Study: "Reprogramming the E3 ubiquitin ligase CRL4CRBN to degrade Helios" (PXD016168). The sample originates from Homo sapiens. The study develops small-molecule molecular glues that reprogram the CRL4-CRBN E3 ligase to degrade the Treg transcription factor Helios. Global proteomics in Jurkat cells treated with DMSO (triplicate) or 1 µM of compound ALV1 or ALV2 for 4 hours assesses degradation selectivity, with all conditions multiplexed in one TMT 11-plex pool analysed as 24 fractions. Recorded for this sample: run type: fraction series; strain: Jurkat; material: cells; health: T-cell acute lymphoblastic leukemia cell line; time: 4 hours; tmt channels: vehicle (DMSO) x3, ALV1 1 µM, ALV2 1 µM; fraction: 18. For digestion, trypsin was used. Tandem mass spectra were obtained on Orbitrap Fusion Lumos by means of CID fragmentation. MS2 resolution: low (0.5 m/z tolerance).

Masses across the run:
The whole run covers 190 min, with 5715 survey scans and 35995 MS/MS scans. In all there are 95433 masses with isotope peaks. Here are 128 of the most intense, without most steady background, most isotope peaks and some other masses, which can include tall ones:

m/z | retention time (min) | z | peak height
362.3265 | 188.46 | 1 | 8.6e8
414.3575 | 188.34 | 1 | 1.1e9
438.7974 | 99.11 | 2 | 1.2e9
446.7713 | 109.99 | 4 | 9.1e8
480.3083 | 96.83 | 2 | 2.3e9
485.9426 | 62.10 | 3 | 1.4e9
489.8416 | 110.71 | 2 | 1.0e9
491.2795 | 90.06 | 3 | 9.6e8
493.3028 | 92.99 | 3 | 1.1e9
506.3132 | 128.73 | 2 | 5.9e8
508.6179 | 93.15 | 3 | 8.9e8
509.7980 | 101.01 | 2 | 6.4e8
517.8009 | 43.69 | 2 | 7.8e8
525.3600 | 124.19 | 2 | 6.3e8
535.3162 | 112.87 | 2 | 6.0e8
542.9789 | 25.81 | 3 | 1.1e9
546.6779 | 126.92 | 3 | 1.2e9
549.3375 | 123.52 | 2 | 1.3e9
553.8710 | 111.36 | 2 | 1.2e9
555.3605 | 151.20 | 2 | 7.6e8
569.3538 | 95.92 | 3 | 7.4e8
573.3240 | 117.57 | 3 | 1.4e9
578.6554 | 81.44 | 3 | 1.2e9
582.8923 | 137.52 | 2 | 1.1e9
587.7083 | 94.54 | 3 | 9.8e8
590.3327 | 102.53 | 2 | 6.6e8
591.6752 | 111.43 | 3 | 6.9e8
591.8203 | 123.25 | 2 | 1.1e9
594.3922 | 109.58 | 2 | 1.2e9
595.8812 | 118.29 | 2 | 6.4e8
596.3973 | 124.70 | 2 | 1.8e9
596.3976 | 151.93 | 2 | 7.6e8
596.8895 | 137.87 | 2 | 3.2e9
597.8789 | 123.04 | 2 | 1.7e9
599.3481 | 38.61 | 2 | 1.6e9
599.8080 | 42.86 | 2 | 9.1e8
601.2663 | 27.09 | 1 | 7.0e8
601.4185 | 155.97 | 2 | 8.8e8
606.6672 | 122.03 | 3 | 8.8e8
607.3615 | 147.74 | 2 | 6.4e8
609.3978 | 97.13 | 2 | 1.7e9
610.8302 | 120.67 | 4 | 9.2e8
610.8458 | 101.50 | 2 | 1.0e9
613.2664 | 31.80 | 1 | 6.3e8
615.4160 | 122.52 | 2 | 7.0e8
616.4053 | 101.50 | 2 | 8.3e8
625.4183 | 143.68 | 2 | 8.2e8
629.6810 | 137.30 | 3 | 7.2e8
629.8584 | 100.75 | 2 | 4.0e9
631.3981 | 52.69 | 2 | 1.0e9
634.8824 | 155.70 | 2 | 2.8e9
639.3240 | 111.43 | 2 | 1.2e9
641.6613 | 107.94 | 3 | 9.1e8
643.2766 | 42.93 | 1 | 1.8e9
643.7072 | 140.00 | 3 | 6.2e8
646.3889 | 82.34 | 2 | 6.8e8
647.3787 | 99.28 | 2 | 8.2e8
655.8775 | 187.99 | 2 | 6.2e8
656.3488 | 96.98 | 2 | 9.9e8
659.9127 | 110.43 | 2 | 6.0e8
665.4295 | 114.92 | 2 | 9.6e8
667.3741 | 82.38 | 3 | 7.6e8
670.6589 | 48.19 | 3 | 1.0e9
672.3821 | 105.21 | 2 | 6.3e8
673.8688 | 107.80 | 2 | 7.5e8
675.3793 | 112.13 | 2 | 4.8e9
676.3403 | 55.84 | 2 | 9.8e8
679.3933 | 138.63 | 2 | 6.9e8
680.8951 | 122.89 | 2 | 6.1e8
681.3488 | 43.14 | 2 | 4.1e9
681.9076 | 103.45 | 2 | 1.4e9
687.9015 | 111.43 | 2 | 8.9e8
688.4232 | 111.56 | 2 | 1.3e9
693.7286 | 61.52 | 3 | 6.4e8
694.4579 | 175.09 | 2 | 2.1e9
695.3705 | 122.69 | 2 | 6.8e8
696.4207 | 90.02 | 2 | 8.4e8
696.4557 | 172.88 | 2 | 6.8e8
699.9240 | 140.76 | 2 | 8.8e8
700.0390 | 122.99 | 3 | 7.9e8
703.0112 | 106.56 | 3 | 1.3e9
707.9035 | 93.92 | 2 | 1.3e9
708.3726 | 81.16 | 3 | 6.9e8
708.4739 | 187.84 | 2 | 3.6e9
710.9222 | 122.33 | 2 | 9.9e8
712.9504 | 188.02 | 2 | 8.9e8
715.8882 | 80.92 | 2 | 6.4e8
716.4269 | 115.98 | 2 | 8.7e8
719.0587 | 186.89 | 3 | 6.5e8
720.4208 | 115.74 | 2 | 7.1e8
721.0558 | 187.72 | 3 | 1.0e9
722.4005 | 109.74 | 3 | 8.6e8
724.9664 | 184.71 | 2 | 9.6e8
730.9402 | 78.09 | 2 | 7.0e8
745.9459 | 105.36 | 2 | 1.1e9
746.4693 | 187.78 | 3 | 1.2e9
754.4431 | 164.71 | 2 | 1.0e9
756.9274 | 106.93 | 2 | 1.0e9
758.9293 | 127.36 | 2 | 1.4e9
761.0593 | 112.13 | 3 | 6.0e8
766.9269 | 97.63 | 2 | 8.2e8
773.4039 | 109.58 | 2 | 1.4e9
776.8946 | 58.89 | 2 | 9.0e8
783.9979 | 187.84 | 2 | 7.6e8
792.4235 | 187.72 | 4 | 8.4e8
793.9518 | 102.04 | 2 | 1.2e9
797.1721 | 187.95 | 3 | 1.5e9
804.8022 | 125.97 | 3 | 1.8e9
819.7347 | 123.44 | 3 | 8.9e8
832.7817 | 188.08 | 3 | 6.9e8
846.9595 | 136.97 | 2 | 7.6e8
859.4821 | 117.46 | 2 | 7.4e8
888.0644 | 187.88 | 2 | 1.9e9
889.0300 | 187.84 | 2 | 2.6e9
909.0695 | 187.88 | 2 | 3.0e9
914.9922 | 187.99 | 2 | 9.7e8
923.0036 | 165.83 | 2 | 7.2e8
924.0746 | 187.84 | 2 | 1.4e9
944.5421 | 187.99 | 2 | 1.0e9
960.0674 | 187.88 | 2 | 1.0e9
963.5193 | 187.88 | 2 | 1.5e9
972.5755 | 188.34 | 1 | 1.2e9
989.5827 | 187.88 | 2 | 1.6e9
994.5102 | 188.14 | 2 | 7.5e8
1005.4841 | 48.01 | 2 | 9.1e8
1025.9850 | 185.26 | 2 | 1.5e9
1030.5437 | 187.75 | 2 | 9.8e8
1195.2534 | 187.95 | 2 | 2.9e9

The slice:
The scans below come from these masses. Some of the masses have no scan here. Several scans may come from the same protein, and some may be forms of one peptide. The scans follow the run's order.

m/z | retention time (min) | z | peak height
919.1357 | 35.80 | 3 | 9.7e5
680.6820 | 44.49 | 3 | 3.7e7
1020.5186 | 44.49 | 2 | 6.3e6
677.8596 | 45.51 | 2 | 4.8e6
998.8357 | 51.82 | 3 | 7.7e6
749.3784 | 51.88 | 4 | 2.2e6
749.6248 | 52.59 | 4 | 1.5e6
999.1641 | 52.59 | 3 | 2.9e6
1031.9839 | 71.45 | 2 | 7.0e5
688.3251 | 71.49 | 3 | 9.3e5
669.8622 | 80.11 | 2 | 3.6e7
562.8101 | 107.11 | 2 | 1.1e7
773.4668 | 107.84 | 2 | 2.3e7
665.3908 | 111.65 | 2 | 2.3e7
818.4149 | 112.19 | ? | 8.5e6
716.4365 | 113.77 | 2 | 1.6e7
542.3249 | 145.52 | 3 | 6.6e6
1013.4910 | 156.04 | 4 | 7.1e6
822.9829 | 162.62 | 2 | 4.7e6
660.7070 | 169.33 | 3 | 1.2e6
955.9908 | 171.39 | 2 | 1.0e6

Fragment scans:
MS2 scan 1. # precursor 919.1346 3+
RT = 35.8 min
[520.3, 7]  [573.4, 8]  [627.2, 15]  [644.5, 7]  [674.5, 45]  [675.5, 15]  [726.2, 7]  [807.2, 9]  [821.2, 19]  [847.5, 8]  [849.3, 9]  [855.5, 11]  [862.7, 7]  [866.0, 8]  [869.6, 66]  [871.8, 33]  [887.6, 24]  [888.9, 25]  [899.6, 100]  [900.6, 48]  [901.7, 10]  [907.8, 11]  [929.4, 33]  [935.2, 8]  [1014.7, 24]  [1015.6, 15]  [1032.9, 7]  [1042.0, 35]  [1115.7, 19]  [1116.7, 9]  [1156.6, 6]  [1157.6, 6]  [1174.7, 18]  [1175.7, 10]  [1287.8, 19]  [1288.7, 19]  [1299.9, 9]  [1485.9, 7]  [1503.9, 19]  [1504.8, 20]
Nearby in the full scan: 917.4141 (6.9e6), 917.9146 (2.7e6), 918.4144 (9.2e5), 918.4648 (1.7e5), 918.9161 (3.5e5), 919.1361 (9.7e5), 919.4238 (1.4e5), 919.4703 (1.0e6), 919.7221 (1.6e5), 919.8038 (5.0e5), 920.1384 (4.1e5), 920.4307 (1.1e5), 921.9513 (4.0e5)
Interpreted peaks: 674.5 = y4, 899.6 = y6, 1014.7 = y7, 1115.7 = y8, 627.2 = y9^2, 935.2 = y15^2, 573.4 = b3, 887.6 = b6, 1174.7 = b9, 1287.8 = b10, 1503.9 = b12, 821.2 = b13^2, 871.8 = b14^2, 929.4 = b15^2, 1042.0 = b17^2, 869.6 = b6-H2O, 1485.9 = b12-H2O, 862.7 = b14-H2O^2, 675.5 = y4 13C, 900.6 = y6 13C, 1015.6 = y7 13C, 1116.7 = y8 13C, 1175.7 = b9 13C, 1288.7 = b10 13C, 1504.8 = b12 13C
Candidate peptides: {"(+229.16)-SQQAQDTSVISEHTDPQPSNK(+229.16)": 0.99}

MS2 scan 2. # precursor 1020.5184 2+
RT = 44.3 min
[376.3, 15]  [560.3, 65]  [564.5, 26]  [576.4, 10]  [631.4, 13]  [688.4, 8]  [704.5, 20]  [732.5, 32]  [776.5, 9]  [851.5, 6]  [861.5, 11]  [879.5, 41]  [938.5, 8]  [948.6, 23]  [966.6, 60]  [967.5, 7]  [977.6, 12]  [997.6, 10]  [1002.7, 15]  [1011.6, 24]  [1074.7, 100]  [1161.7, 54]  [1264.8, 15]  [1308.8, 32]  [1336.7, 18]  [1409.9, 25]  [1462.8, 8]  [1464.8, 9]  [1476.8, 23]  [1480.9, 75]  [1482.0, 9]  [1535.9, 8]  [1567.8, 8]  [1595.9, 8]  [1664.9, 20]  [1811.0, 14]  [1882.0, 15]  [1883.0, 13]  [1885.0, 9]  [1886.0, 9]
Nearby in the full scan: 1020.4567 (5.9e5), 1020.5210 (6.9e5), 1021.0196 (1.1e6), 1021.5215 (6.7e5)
Interpreted peaks: 376.3 = y1, 576.4 = y3, 704.5 = y4, 977.6 = y7, 1074.7 = y8, 1161.7 = y9, 1308.8 = y10, 1409.9 = y11, 1480.9 = y12, 1595.9 = y13, 560.3 = b3, 631.4 = b4, 732.5 = b5, 879.5 = b6, 966.6 = b7, 1336.7 = b11, 1464.8 = b12, 1535.9 = b13, 1664.9 = b14, 1462.8 = y12-H2O, 861.5 = b6-H2O, 948.6 = b7-H2O, 851.5 = a6, 1011.6 = prec-H2O^2, 967.5 = b7 13C, 1482.0 = y12 13C
Candidate peptides: {"(+229.16)-SQDATFSPGSEQAEK(+229.16)": 0.99}

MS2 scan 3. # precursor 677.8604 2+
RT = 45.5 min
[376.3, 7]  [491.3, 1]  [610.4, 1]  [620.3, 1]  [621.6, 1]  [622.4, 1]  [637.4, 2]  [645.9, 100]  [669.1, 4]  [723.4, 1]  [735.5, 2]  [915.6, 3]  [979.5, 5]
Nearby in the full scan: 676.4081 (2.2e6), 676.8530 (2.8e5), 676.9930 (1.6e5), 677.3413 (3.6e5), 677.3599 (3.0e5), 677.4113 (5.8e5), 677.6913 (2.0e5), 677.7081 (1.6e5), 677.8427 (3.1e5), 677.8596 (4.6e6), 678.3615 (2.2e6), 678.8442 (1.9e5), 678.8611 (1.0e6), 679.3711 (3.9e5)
Interpreted peaks: 376.3 = y1, 622.4 = y3, 620.3 = b3, 979.5 = b6, 669.1 = prec-H2O^2
Candidate peptides: {"(+229.16)-M(+15.99)NEIMDK(+229.16)": 0.90}

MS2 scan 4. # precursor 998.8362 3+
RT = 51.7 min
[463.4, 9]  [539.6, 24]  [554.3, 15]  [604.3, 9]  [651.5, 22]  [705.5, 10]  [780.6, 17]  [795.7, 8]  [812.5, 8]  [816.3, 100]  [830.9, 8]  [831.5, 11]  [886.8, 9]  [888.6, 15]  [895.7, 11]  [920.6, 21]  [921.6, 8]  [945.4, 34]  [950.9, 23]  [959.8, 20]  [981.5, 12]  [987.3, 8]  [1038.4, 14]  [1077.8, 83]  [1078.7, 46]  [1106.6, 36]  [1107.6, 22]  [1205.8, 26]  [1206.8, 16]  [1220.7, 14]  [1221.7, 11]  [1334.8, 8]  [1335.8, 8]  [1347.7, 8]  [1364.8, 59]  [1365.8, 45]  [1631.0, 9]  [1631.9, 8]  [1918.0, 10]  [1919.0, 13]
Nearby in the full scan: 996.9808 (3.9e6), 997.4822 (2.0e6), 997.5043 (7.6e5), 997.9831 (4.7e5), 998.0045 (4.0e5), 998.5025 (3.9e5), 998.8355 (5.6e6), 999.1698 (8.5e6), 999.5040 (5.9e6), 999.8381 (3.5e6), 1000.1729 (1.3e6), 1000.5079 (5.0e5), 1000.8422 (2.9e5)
Interpreted peaks: 463.4 = y2, 651.5 = y4, 780.6 = y5, 1077.8 = y8, 539.6 = y8^2, 1205.8 = y9, 1334.8 = y10, 1631.0 = y13, 816.3 = y13^2, 945.4 = y16^2, 1038.4 = y18^2, 604.3 = b4, 705.5 = b5, 920.6 = b7, 1106.6 = b9, 1220.7 = b10, 1364.8 = b12, 795.7 = b14^2, 830.9 = b15^2, 895.7 = b16^2, 1918.0 = b17, 959.8 = b17^2, 1347.7 = b12-NH3, 921.6 = b7 13C, 1078.7 = y8 13C, 1107.6 = b9 13C, 1206.8 = y9 13C, 1221.7 = b10 13C, 1335.8 = y10 13C, 1365.8 = b12 13C, 1631.9 = y13 13C, 1919.0 = b17 13C
Candidate peptides: {"(+229.16)-DTSATSQSVNGSPQAEQPSLESTSK(+229.16)": 0.99}

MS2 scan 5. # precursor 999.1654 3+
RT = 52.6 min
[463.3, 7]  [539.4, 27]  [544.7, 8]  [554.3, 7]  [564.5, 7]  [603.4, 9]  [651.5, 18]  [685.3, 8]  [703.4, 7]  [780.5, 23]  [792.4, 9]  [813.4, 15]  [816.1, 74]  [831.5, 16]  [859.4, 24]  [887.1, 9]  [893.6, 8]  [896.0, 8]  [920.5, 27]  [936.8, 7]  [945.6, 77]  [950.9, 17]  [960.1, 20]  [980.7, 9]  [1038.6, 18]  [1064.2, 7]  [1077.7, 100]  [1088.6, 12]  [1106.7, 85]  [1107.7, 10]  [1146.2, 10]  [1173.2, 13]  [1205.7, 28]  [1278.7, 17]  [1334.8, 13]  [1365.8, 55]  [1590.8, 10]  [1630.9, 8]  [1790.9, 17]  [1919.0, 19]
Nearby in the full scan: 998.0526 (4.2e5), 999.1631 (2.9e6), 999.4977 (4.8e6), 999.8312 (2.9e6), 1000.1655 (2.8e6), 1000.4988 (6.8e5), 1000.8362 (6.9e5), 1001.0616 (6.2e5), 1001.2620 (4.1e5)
Against scan 4, the neutral mass is about 0.99 Da heavier. Recurring here: that scan's y8, y8^2, y9, y10, y13, y13^2, y16^2 and y18^2.
Interpreted peaks: 463.3 = y2, 564.5 = y3, 651.5 = y4, 780.5 = y5, 893.6 = y6, 980.7 = y7, 1077.7 = y8, 539.4 = y8^2, 1205.7 = y9, 603.4 = y9^2, 1334.8 = y10, 703.4 = y11^2, 1630.9 = y13, 816.1 = y13^2, 859.4 = y14^2, 945.6 = y16^2, 1038.6 = y18^2, 1146.2 = y20^2, 792.4 = b6, 920.5 = b7, 1106.7 = b9, 1278.7 = b11, 1365.8 = b12, 1590.8 = b14, 831.5 = b15^2, 1790.9 = b16, 896.0 = b16^2, 1919.0 = b17, 960.1 = b17^2, 1173.2 = b21^2, 936.8 = y16-H2O^2, 1088.6 = b9-H2O, 887.1 = b16-H2O^2, 1107.7 = b9 13C
Candidate peptides: {"(+229.16)-DTSATSQSVN(+0.98)GSPQAEQPSLESTSK(+229.16)": 0.90}

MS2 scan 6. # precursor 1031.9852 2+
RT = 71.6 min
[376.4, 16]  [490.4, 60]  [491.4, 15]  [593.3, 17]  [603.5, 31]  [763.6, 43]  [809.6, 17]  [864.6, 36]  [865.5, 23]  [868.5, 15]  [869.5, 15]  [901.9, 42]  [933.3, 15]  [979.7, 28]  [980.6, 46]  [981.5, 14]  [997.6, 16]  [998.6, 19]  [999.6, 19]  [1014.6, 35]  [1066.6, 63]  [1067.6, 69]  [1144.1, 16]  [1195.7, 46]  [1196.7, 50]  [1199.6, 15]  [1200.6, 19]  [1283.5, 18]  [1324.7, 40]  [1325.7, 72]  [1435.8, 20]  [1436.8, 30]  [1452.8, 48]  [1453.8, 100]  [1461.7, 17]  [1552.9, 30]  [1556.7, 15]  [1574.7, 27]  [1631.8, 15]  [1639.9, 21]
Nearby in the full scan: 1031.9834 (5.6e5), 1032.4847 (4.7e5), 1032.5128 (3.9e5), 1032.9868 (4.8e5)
Interpreted peaks: 376.4 = y1, 490.4 = y3, 603.5 = y4, 763.6 = y5, 864.6 = y6, 979.7 = y7, 1066.6 = y8, 1195.7 = y9, 1324.7 = y10, 1452.8 = y11, 901.9 = y14^2, 868.5 = b7, 997.6 = b8, 1199.6 = b10, 1435.8 = y11-NH3, 593.3 = b5-H2O, 1283.5 = b11-NH3, 1556.7 = b13-NH3, 491.4 = y3 13C, 865.5 = y6 13C
Candidate peptides: {"FNYSVQEESDTC(+57.02)LGGK(+229.16)": 0.99}

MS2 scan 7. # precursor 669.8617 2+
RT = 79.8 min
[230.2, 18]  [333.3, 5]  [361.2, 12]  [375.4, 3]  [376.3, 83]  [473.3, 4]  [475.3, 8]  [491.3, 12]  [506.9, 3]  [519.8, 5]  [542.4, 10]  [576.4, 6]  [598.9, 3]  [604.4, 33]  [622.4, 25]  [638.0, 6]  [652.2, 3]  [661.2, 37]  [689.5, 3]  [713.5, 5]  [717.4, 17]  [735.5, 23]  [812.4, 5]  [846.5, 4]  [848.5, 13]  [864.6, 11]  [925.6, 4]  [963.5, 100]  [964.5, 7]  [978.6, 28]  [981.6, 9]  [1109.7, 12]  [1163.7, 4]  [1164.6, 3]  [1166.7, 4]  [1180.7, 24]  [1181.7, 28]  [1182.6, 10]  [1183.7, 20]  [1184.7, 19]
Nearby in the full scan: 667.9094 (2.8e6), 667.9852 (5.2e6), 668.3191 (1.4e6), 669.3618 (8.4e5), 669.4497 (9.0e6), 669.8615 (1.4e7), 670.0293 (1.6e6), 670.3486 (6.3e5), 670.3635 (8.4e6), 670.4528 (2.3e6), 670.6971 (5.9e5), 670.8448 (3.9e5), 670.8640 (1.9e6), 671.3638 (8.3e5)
Relative to scan 3, this peptide measures about 16.00 Da lighter. The peaks in common include that scan's y1 and y3. Shifted by that mass: scan 3's b3 to 604.4, b6 to 963.5.
Interpreted peaks: 376.3 = y1, 491.3 = y2, 622.4 = y3, 735.5 = y4, 864.6 = y5, 978.6 = y6, 361.2 = b1, 475.3 = b2, 604.4 = b3, 717.4 = b4, 848.5 = b5, 963.5 = b6, 473.3 = y2-H2O, 846.5 = y5-H2O, 333.3 = a1, 576.4 = a3, 689.5 = a4, 661.2 = prec-H2O^2, 964.5 = b6 13C
Candidate peptides: {"(+229.16)-MNEIMDK(+229.16)": 0.99}

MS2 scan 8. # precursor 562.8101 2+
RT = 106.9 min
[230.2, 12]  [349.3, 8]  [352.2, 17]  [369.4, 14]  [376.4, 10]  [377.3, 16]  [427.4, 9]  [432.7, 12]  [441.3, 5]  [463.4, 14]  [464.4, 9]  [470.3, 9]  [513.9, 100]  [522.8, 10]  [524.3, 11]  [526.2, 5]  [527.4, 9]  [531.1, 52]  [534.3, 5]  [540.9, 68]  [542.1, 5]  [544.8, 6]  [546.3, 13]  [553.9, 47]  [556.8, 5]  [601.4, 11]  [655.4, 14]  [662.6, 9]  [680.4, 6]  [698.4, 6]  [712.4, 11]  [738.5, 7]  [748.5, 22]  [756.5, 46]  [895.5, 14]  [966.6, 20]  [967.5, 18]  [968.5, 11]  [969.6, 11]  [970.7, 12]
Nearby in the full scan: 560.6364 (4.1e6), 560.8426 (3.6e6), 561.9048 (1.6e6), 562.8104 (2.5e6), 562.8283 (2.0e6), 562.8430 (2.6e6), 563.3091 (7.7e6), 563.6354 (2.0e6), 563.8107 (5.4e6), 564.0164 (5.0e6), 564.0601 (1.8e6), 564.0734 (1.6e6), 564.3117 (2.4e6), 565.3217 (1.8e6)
Interpreted peaks: 369.4 = y3, 470.3 = y4, 601.4 = y5, 748.5 = y6, 377.3 = b1, 524.3 = b2, 655.4 = b3, 756.5 = b4, 352.2 = y3-NH3, 738.5 = b4-H2O, 349.3 = a1, 553.9 = prec-H2O^2
Candidate peptides: {"(+229.16)-FFMTPPR": 0.98}

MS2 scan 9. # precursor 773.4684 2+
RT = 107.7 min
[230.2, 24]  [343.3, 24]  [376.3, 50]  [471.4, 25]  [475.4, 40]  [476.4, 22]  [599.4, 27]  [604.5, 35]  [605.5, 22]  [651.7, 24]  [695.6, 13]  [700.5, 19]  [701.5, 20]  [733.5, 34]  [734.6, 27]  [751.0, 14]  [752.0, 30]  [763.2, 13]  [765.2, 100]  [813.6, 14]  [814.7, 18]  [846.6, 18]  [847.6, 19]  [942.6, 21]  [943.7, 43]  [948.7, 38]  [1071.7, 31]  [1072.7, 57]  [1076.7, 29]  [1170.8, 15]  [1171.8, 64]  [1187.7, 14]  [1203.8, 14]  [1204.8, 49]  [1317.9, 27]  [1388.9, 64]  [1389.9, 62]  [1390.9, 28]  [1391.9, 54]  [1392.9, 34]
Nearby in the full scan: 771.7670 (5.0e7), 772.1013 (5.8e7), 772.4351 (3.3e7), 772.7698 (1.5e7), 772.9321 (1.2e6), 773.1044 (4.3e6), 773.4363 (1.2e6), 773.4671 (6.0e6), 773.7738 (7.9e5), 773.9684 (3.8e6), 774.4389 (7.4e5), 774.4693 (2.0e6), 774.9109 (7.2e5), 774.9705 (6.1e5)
Interpreted peaks: 376.3 = y1, 475.4 = y2, 604.5 = y3, 733.5 = y4, 846.6 = y5, 1203.8 = y8, 343.3 = b1, 471.4 = b2, 599.4 = b3, 700.5 = b4, 813.6 = b5, 942.6 = b6, 1071.7 = b7, 1170.8 = b8
Candidate peptides: {"(+229.16)-LQQTLEEVK(+229.16)": 0.99}

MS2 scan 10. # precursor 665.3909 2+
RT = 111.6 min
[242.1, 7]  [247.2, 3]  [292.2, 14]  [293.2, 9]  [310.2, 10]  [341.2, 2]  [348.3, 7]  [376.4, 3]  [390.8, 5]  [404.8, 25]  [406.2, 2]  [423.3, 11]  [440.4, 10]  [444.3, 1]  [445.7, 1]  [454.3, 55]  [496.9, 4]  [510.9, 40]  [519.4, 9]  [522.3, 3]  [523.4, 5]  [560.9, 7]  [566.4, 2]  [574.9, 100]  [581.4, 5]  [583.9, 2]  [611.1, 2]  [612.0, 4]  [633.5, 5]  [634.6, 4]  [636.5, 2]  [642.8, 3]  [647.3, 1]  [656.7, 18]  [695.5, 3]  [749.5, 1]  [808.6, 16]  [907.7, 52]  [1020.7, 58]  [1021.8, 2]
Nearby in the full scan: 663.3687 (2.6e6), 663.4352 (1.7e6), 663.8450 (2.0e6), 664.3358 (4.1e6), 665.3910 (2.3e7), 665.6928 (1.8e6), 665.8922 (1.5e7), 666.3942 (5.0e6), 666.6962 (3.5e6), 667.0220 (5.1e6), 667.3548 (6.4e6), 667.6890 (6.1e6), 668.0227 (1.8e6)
Interpreted peaks: 310.2 = y2, 423.3 = y3, 522.3 = y4, 444.3 = b2, 581.4 = b3, 695.5 = b4, 348.3 = b4^2, 808.6 = b5, 404.8 = b5^2, 907.7 = b6, 454.3 = b6^2, 1020.7 = b7, 510.9 = b7^2, 574.9 = b8^2, 292.2 = y2-H2O, 656.7 = prec-H2O^2, 1021.8 = b7 13C
Candidate peptides: {"(+229.16)-TLHNLVIQY": 0.99}

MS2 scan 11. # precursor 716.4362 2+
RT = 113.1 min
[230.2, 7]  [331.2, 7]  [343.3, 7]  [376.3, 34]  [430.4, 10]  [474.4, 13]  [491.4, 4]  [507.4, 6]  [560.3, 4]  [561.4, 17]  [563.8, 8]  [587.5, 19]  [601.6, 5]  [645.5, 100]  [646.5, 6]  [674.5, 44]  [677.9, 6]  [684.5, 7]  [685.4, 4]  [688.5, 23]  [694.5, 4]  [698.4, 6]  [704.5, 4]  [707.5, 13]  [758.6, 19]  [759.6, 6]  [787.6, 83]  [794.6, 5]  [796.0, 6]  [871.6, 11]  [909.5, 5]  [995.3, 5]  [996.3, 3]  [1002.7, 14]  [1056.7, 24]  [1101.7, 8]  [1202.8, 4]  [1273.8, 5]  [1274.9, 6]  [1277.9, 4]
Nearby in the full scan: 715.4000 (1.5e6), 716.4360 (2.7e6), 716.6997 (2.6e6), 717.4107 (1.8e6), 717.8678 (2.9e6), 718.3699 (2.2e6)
Interpreted peaks: 376.3 = y1, 491.4 = y2, 645.5 = y4, 758.6 = y5, 871.6 = y6, 1002.7 = y7, 1101.7 = y8, 331.2 = b1, 430.4 = b2, 561.4 = b3, 674.5 = b4, 787.6 = b5, 1056.7 = b8, 474.4 = y2-NH3, 707.5 = prec-H2O^2
Candidate peptides: {"(+229.16)-TVMLIPGDK(+229.16)": 0.99}

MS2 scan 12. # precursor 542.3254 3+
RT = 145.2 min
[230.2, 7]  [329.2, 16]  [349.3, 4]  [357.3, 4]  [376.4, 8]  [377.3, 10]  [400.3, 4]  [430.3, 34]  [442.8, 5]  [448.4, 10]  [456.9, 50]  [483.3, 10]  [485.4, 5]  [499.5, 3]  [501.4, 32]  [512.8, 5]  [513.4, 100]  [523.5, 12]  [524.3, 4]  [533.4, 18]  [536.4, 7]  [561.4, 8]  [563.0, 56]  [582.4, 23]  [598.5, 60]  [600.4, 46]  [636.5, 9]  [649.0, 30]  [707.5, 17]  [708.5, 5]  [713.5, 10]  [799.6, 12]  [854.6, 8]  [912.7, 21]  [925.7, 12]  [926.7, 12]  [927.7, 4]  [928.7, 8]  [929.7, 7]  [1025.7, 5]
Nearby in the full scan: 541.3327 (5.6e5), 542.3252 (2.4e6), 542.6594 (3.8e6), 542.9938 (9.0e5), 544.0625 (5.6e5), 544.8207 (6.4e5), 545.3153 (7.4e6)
Interpreted peaks: 329.2 = y3, 430.3 = y4, 501.4 = y5, 600.4 = y6, 713.5 = y7, 357.3 = y7^2, 400.3 = b2, 799.6 = b6, 912.7 = b7, 456.9 = b7^2, 1025.7 = b8, 513.4 = b8^2, 563.0 = b9^2, 598.5 = b10^2, 649.0 = b11^2, 483.3 = y5-H2O, 582.4 = y6-H2O, 536.4 = prec-H2O^3
Candidate peptides: {"(+229.16)-LGN(+0.98)GINIIVATPGR": 0.75, "(+229.16)-LGNGIN(+0.98)IIVATPGR": 0.15}
The doubt is over which residue is modified.

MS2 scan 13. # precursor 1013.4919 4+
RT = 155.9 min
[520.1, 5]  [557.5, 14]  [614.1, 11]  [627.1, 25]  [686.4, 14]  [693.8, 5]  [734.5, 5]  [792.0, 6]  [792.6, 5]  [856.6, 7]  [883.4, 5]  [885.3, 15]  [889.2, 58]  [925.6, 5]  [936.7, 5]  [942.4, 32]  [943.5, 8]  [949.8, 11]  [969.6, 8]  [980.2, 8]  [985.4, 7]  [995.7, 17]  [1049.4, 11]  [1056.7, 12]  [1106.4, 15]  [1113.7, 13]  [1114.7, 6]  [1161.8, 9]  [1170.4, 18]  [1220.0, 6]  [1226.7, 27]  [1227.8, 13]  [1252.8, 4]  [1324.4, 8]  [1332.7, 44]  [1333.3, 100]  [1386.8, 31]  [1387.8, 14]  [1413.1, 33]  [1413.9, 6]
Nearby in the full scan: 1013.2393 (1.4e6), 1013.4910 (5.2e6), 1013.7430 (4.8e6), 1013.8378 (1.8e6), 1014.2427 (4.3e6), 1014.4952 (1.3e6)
Interpreted peaks: 1252.8 = y10, 627.1 = y10^2, 734.5 = y12^2, 792.0 = y13^2, 885.3 = y15^2, 949.8 = y16^2, 985.4 = y17^2, 1049.4 = y19^2, 1106.4 = y20^2, 1170.4 = y21^2, 1332.7 = y24^2, 889.2 = y24^3, 1413.1 = y25^2, 942.4 = y25^3, 980.2 = y26^3, 1056.7 = b7, 1113.7 = b8, 557.5 = b8^2, 1226.7 = b9, 614.1 = b9^2, 1386.8 = b10, 925.6 = b6-H2O, 1114.7 = b8 13C, 1227.8 = b9 13C, 1387.8 = b10 13C
Candidate peptides: {"(+229.16)-YFDNSSLGLC(+57.02)PEVQNAGAESVDSQPGPWHASSGK(+229.16) selected as M+1": 0.90}

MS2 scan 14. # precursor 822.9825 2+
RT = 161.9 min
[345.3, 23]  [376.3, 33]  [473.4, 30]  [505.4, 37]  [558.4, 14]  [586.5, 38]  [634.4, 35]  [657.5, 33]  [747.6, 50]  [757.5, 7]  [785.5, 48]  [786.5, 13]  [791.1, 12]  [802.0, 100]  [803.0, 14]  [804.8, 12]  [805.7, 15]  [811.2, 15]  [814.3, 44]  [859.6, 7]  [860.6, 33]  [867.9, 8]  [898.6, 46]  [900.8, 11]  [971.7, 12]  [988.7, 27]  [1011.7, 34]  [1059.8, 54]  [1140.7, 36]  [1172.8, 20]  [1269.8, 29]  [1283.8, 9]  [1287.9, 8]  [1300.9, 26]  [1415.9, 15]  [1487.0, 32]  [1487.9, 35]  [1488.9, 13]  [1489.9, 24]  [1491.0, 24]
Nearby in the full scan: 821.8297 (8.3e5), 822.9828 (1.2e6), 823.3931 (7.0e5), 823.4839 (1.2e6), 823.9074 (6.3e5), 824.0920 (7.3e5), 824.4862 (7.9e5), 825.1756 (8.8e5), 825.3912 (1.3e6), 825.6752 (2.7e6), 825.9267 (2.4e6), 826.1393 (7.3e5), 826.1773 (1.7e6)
Interpreted peaks: 376.3 = y1, 505.4 = y2, 634.4 = y3, 747.6 = y4, 860.6 = y5, 988.7 = y6, 1059.8 = y7, 1172.8 = y8, 1300.9 = y9, 345.3 = b1, 473.4 = b2, 586.5 = b3, 657.5 = b4, 785.5 = b5, 898.6 = b6, 1011.7 = b7, 1140.7 = b8, 1269.8 = b9, 971.7 = y6-NH3, 1283.8 = y9-NH3, 558.4 = a3, 757.5 = a5, 814.3 = prec-H2O^2, 786.5 = b5 13C
Candidate peptides: {"(+229.16)-DQLAQLLEEK(+229.16)": 0.99}

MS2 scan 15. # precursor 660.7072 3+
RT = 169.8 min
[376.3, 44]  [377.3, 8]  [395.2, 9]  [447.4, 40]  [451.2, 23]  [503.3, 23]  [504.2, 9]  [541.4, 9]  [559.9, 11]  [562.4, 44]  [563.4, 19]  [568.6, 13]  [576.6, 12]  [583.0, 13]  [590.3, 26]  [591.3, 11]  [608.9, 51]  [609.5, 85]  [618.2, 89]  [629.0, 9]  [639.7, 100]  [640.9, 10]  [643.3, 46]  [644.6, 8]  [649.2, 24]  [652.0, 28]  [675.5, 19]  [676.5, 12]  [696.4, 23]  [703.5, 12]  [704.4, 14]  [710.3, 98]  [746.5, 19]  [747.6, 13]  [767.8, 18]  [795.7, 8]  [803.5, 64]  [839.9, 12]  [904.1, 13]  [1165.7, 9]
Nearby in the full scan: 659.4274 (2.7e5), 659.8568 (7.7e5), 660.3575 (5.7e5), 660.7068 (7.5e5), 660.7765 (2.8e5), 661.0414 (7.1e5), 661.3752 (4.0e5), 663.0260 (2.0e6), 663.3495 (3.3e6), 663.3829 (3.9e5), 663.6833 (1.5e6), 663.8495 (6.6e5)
Interpreted peaks: 376.3 = y1, 447.4 = y2, 562.4 = y3, 675.5 = y4, 746.5 = y5, 568.6 = b8^2, 618.2 = b9^2, 710.3 = b11^2, 608.9 = b9-H2O^2, 644.6 = b10-H2O^2, 377.3 = y1 13C, 563.4 = y3 13C
Candidate peptides: {"(+229.16)-QTLFDAETVALDAK(+229.16)": 0.90}

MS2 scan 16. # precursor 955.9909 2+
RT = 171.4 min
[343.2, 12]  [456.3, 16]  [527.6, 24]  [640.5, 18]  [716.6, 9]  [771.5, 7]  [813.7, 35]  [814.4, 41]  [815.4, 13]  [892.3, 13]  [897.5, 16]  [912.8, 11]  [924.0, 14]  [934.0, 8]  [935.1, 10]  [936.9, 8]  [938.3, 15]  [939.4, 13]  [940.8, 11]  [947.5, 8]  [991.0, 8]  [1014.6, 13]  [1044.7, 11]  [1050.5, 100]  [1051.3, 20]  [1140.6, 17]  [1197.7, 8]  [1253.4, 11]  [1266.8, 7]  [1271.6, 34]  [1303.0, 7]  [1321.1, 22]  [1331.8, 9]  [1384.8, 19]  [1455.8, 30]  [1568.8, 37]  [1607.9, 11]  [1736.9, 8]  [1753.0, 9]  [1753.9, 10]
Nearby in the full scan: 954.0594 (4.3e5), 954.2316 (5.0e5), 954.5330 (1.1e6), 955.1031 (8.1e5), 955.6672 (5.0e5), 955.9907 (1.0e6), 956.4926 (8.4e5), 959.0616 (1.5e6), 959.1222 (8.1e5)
Interpreted peaks: 897.5 = y7, 1140.6 = y9, 1271.6 = y10, 1384.8 = y11, 1455.8 = y12, 1568.8 = y13, 343.2 = b1, 456.3 = b2, 527.6 = b3, 640.5 = b4, 771.5 = b5, 1014.6 = b7, 1331.8 = b10, 1607.9 = b12, 1736.9 = b13
Candidate peptides: {"(+229.16)-IIAIMNESTEFEER": 0.99}

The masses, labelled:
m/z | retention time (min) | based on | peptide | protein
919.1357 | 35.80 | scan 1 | (+229.16)-SQQAQDTSVISEHTDPQPSNK(+229.16) | CENPE
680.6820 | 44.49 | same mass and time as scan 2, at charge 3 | (+229.16)-SQDATFSPGSEQAEK(+229.16) | ZC3HC1
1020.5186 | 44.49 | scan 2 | (+229.16)-SQDATFSPGSEQAEK(+229.16) | ZC3HC1
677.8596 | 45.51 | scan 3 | (+229.16)-M(+15.99)NEIMDK(+229.16) | BCCIP
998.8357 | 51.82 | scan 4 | (+229.16)-DTSATSQSVNGSPQAEQPSLESTSK(+229.16) | ZC3HC1
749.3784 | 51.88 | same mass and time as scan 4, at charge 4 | (+229.16)-DTSATSQSVNGSPQAEQPSLESTSK(+229.16) | ZC3HC1
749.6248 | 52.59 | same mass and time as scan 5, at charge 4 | (+229.16)-DTSATSQSVN(+0.98)GSPQAEQPSLESTSK(+229.16) | ZC3HC1
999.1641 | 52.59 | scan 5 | (+229.16)-DTSATSQSVN(+0.98)GSPQAEQPSLESTSK(+229.16) | ZC3HC1
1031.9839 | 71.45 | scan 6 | FNYSVQEESDTC(+57.02)LGGK(+229.16) | BCCIP
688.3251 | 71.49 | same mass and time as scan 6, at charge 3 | FNYSVQEESDTC(+57.02)LGGK(+229.16) | BCCIP
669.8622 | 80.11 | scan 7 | (+229.16)-MNEIMDK(+229.16) | BCCIP
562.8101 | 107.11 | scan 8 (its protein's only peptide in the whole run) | (+229.16)-FFMTPPR | LIN9 (rests on one peptide)
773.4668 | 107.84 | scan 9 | (+229.16)-LQQTLEEVK(+229.16) | CENPE
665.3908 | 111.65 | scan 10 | (+229.16)-TLHNLVIQY | KLC1 (or a close relative)
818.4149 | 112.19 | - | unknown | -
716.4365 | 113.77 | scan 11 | (+229.16)-TVMLIPGDK(+229.16) | BCCIP
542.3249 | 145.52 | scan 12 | (+229.16)-LGN(+0.98)GINIIVATPGR (site uncertain) | DDX18
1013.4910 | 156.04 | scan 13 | (+229.16)-YFDNSSLGLC(+57.02)PEVQNAGAESVDSQPGPWHASSGK(+229.16) selected as M+1 | CENPE
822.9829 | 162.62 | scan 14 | (+229.16)-DQLAQLLEEK(+229.16) | CENPE
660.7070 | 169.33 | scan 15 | (+229.16)-QTLFDAETVALDAK(+229.16) | CENPE
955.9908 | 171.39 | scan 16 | (+229.16)-IIAIMNESTEFEER | CENPE

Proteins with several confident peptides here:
- Scans 1, 9, 13, 14, 15 and 16: 6 peptides of Centromere-associated protein E (CENPE, Q02224). These scans cover residues 374-383, 625-638, 917-925, 2307-2320, 2506-2526 and 2660-2693 of its 2701 residues.
- Scans 2, 4 and 5: 2 peptides of Zinc finger C3HC-type protein 1 (ZC3HC1, Q86WB0). These scans cover residues 51-75 and 329-343 of its 502 residues.
- Scans 3, 6, 7 and 11: 3 peptides of BRCA2 and CDKN1A-interacting protein (BCCIP, Q9P287). These scans cover residues 264-279 and 292-307 of its 314 residues.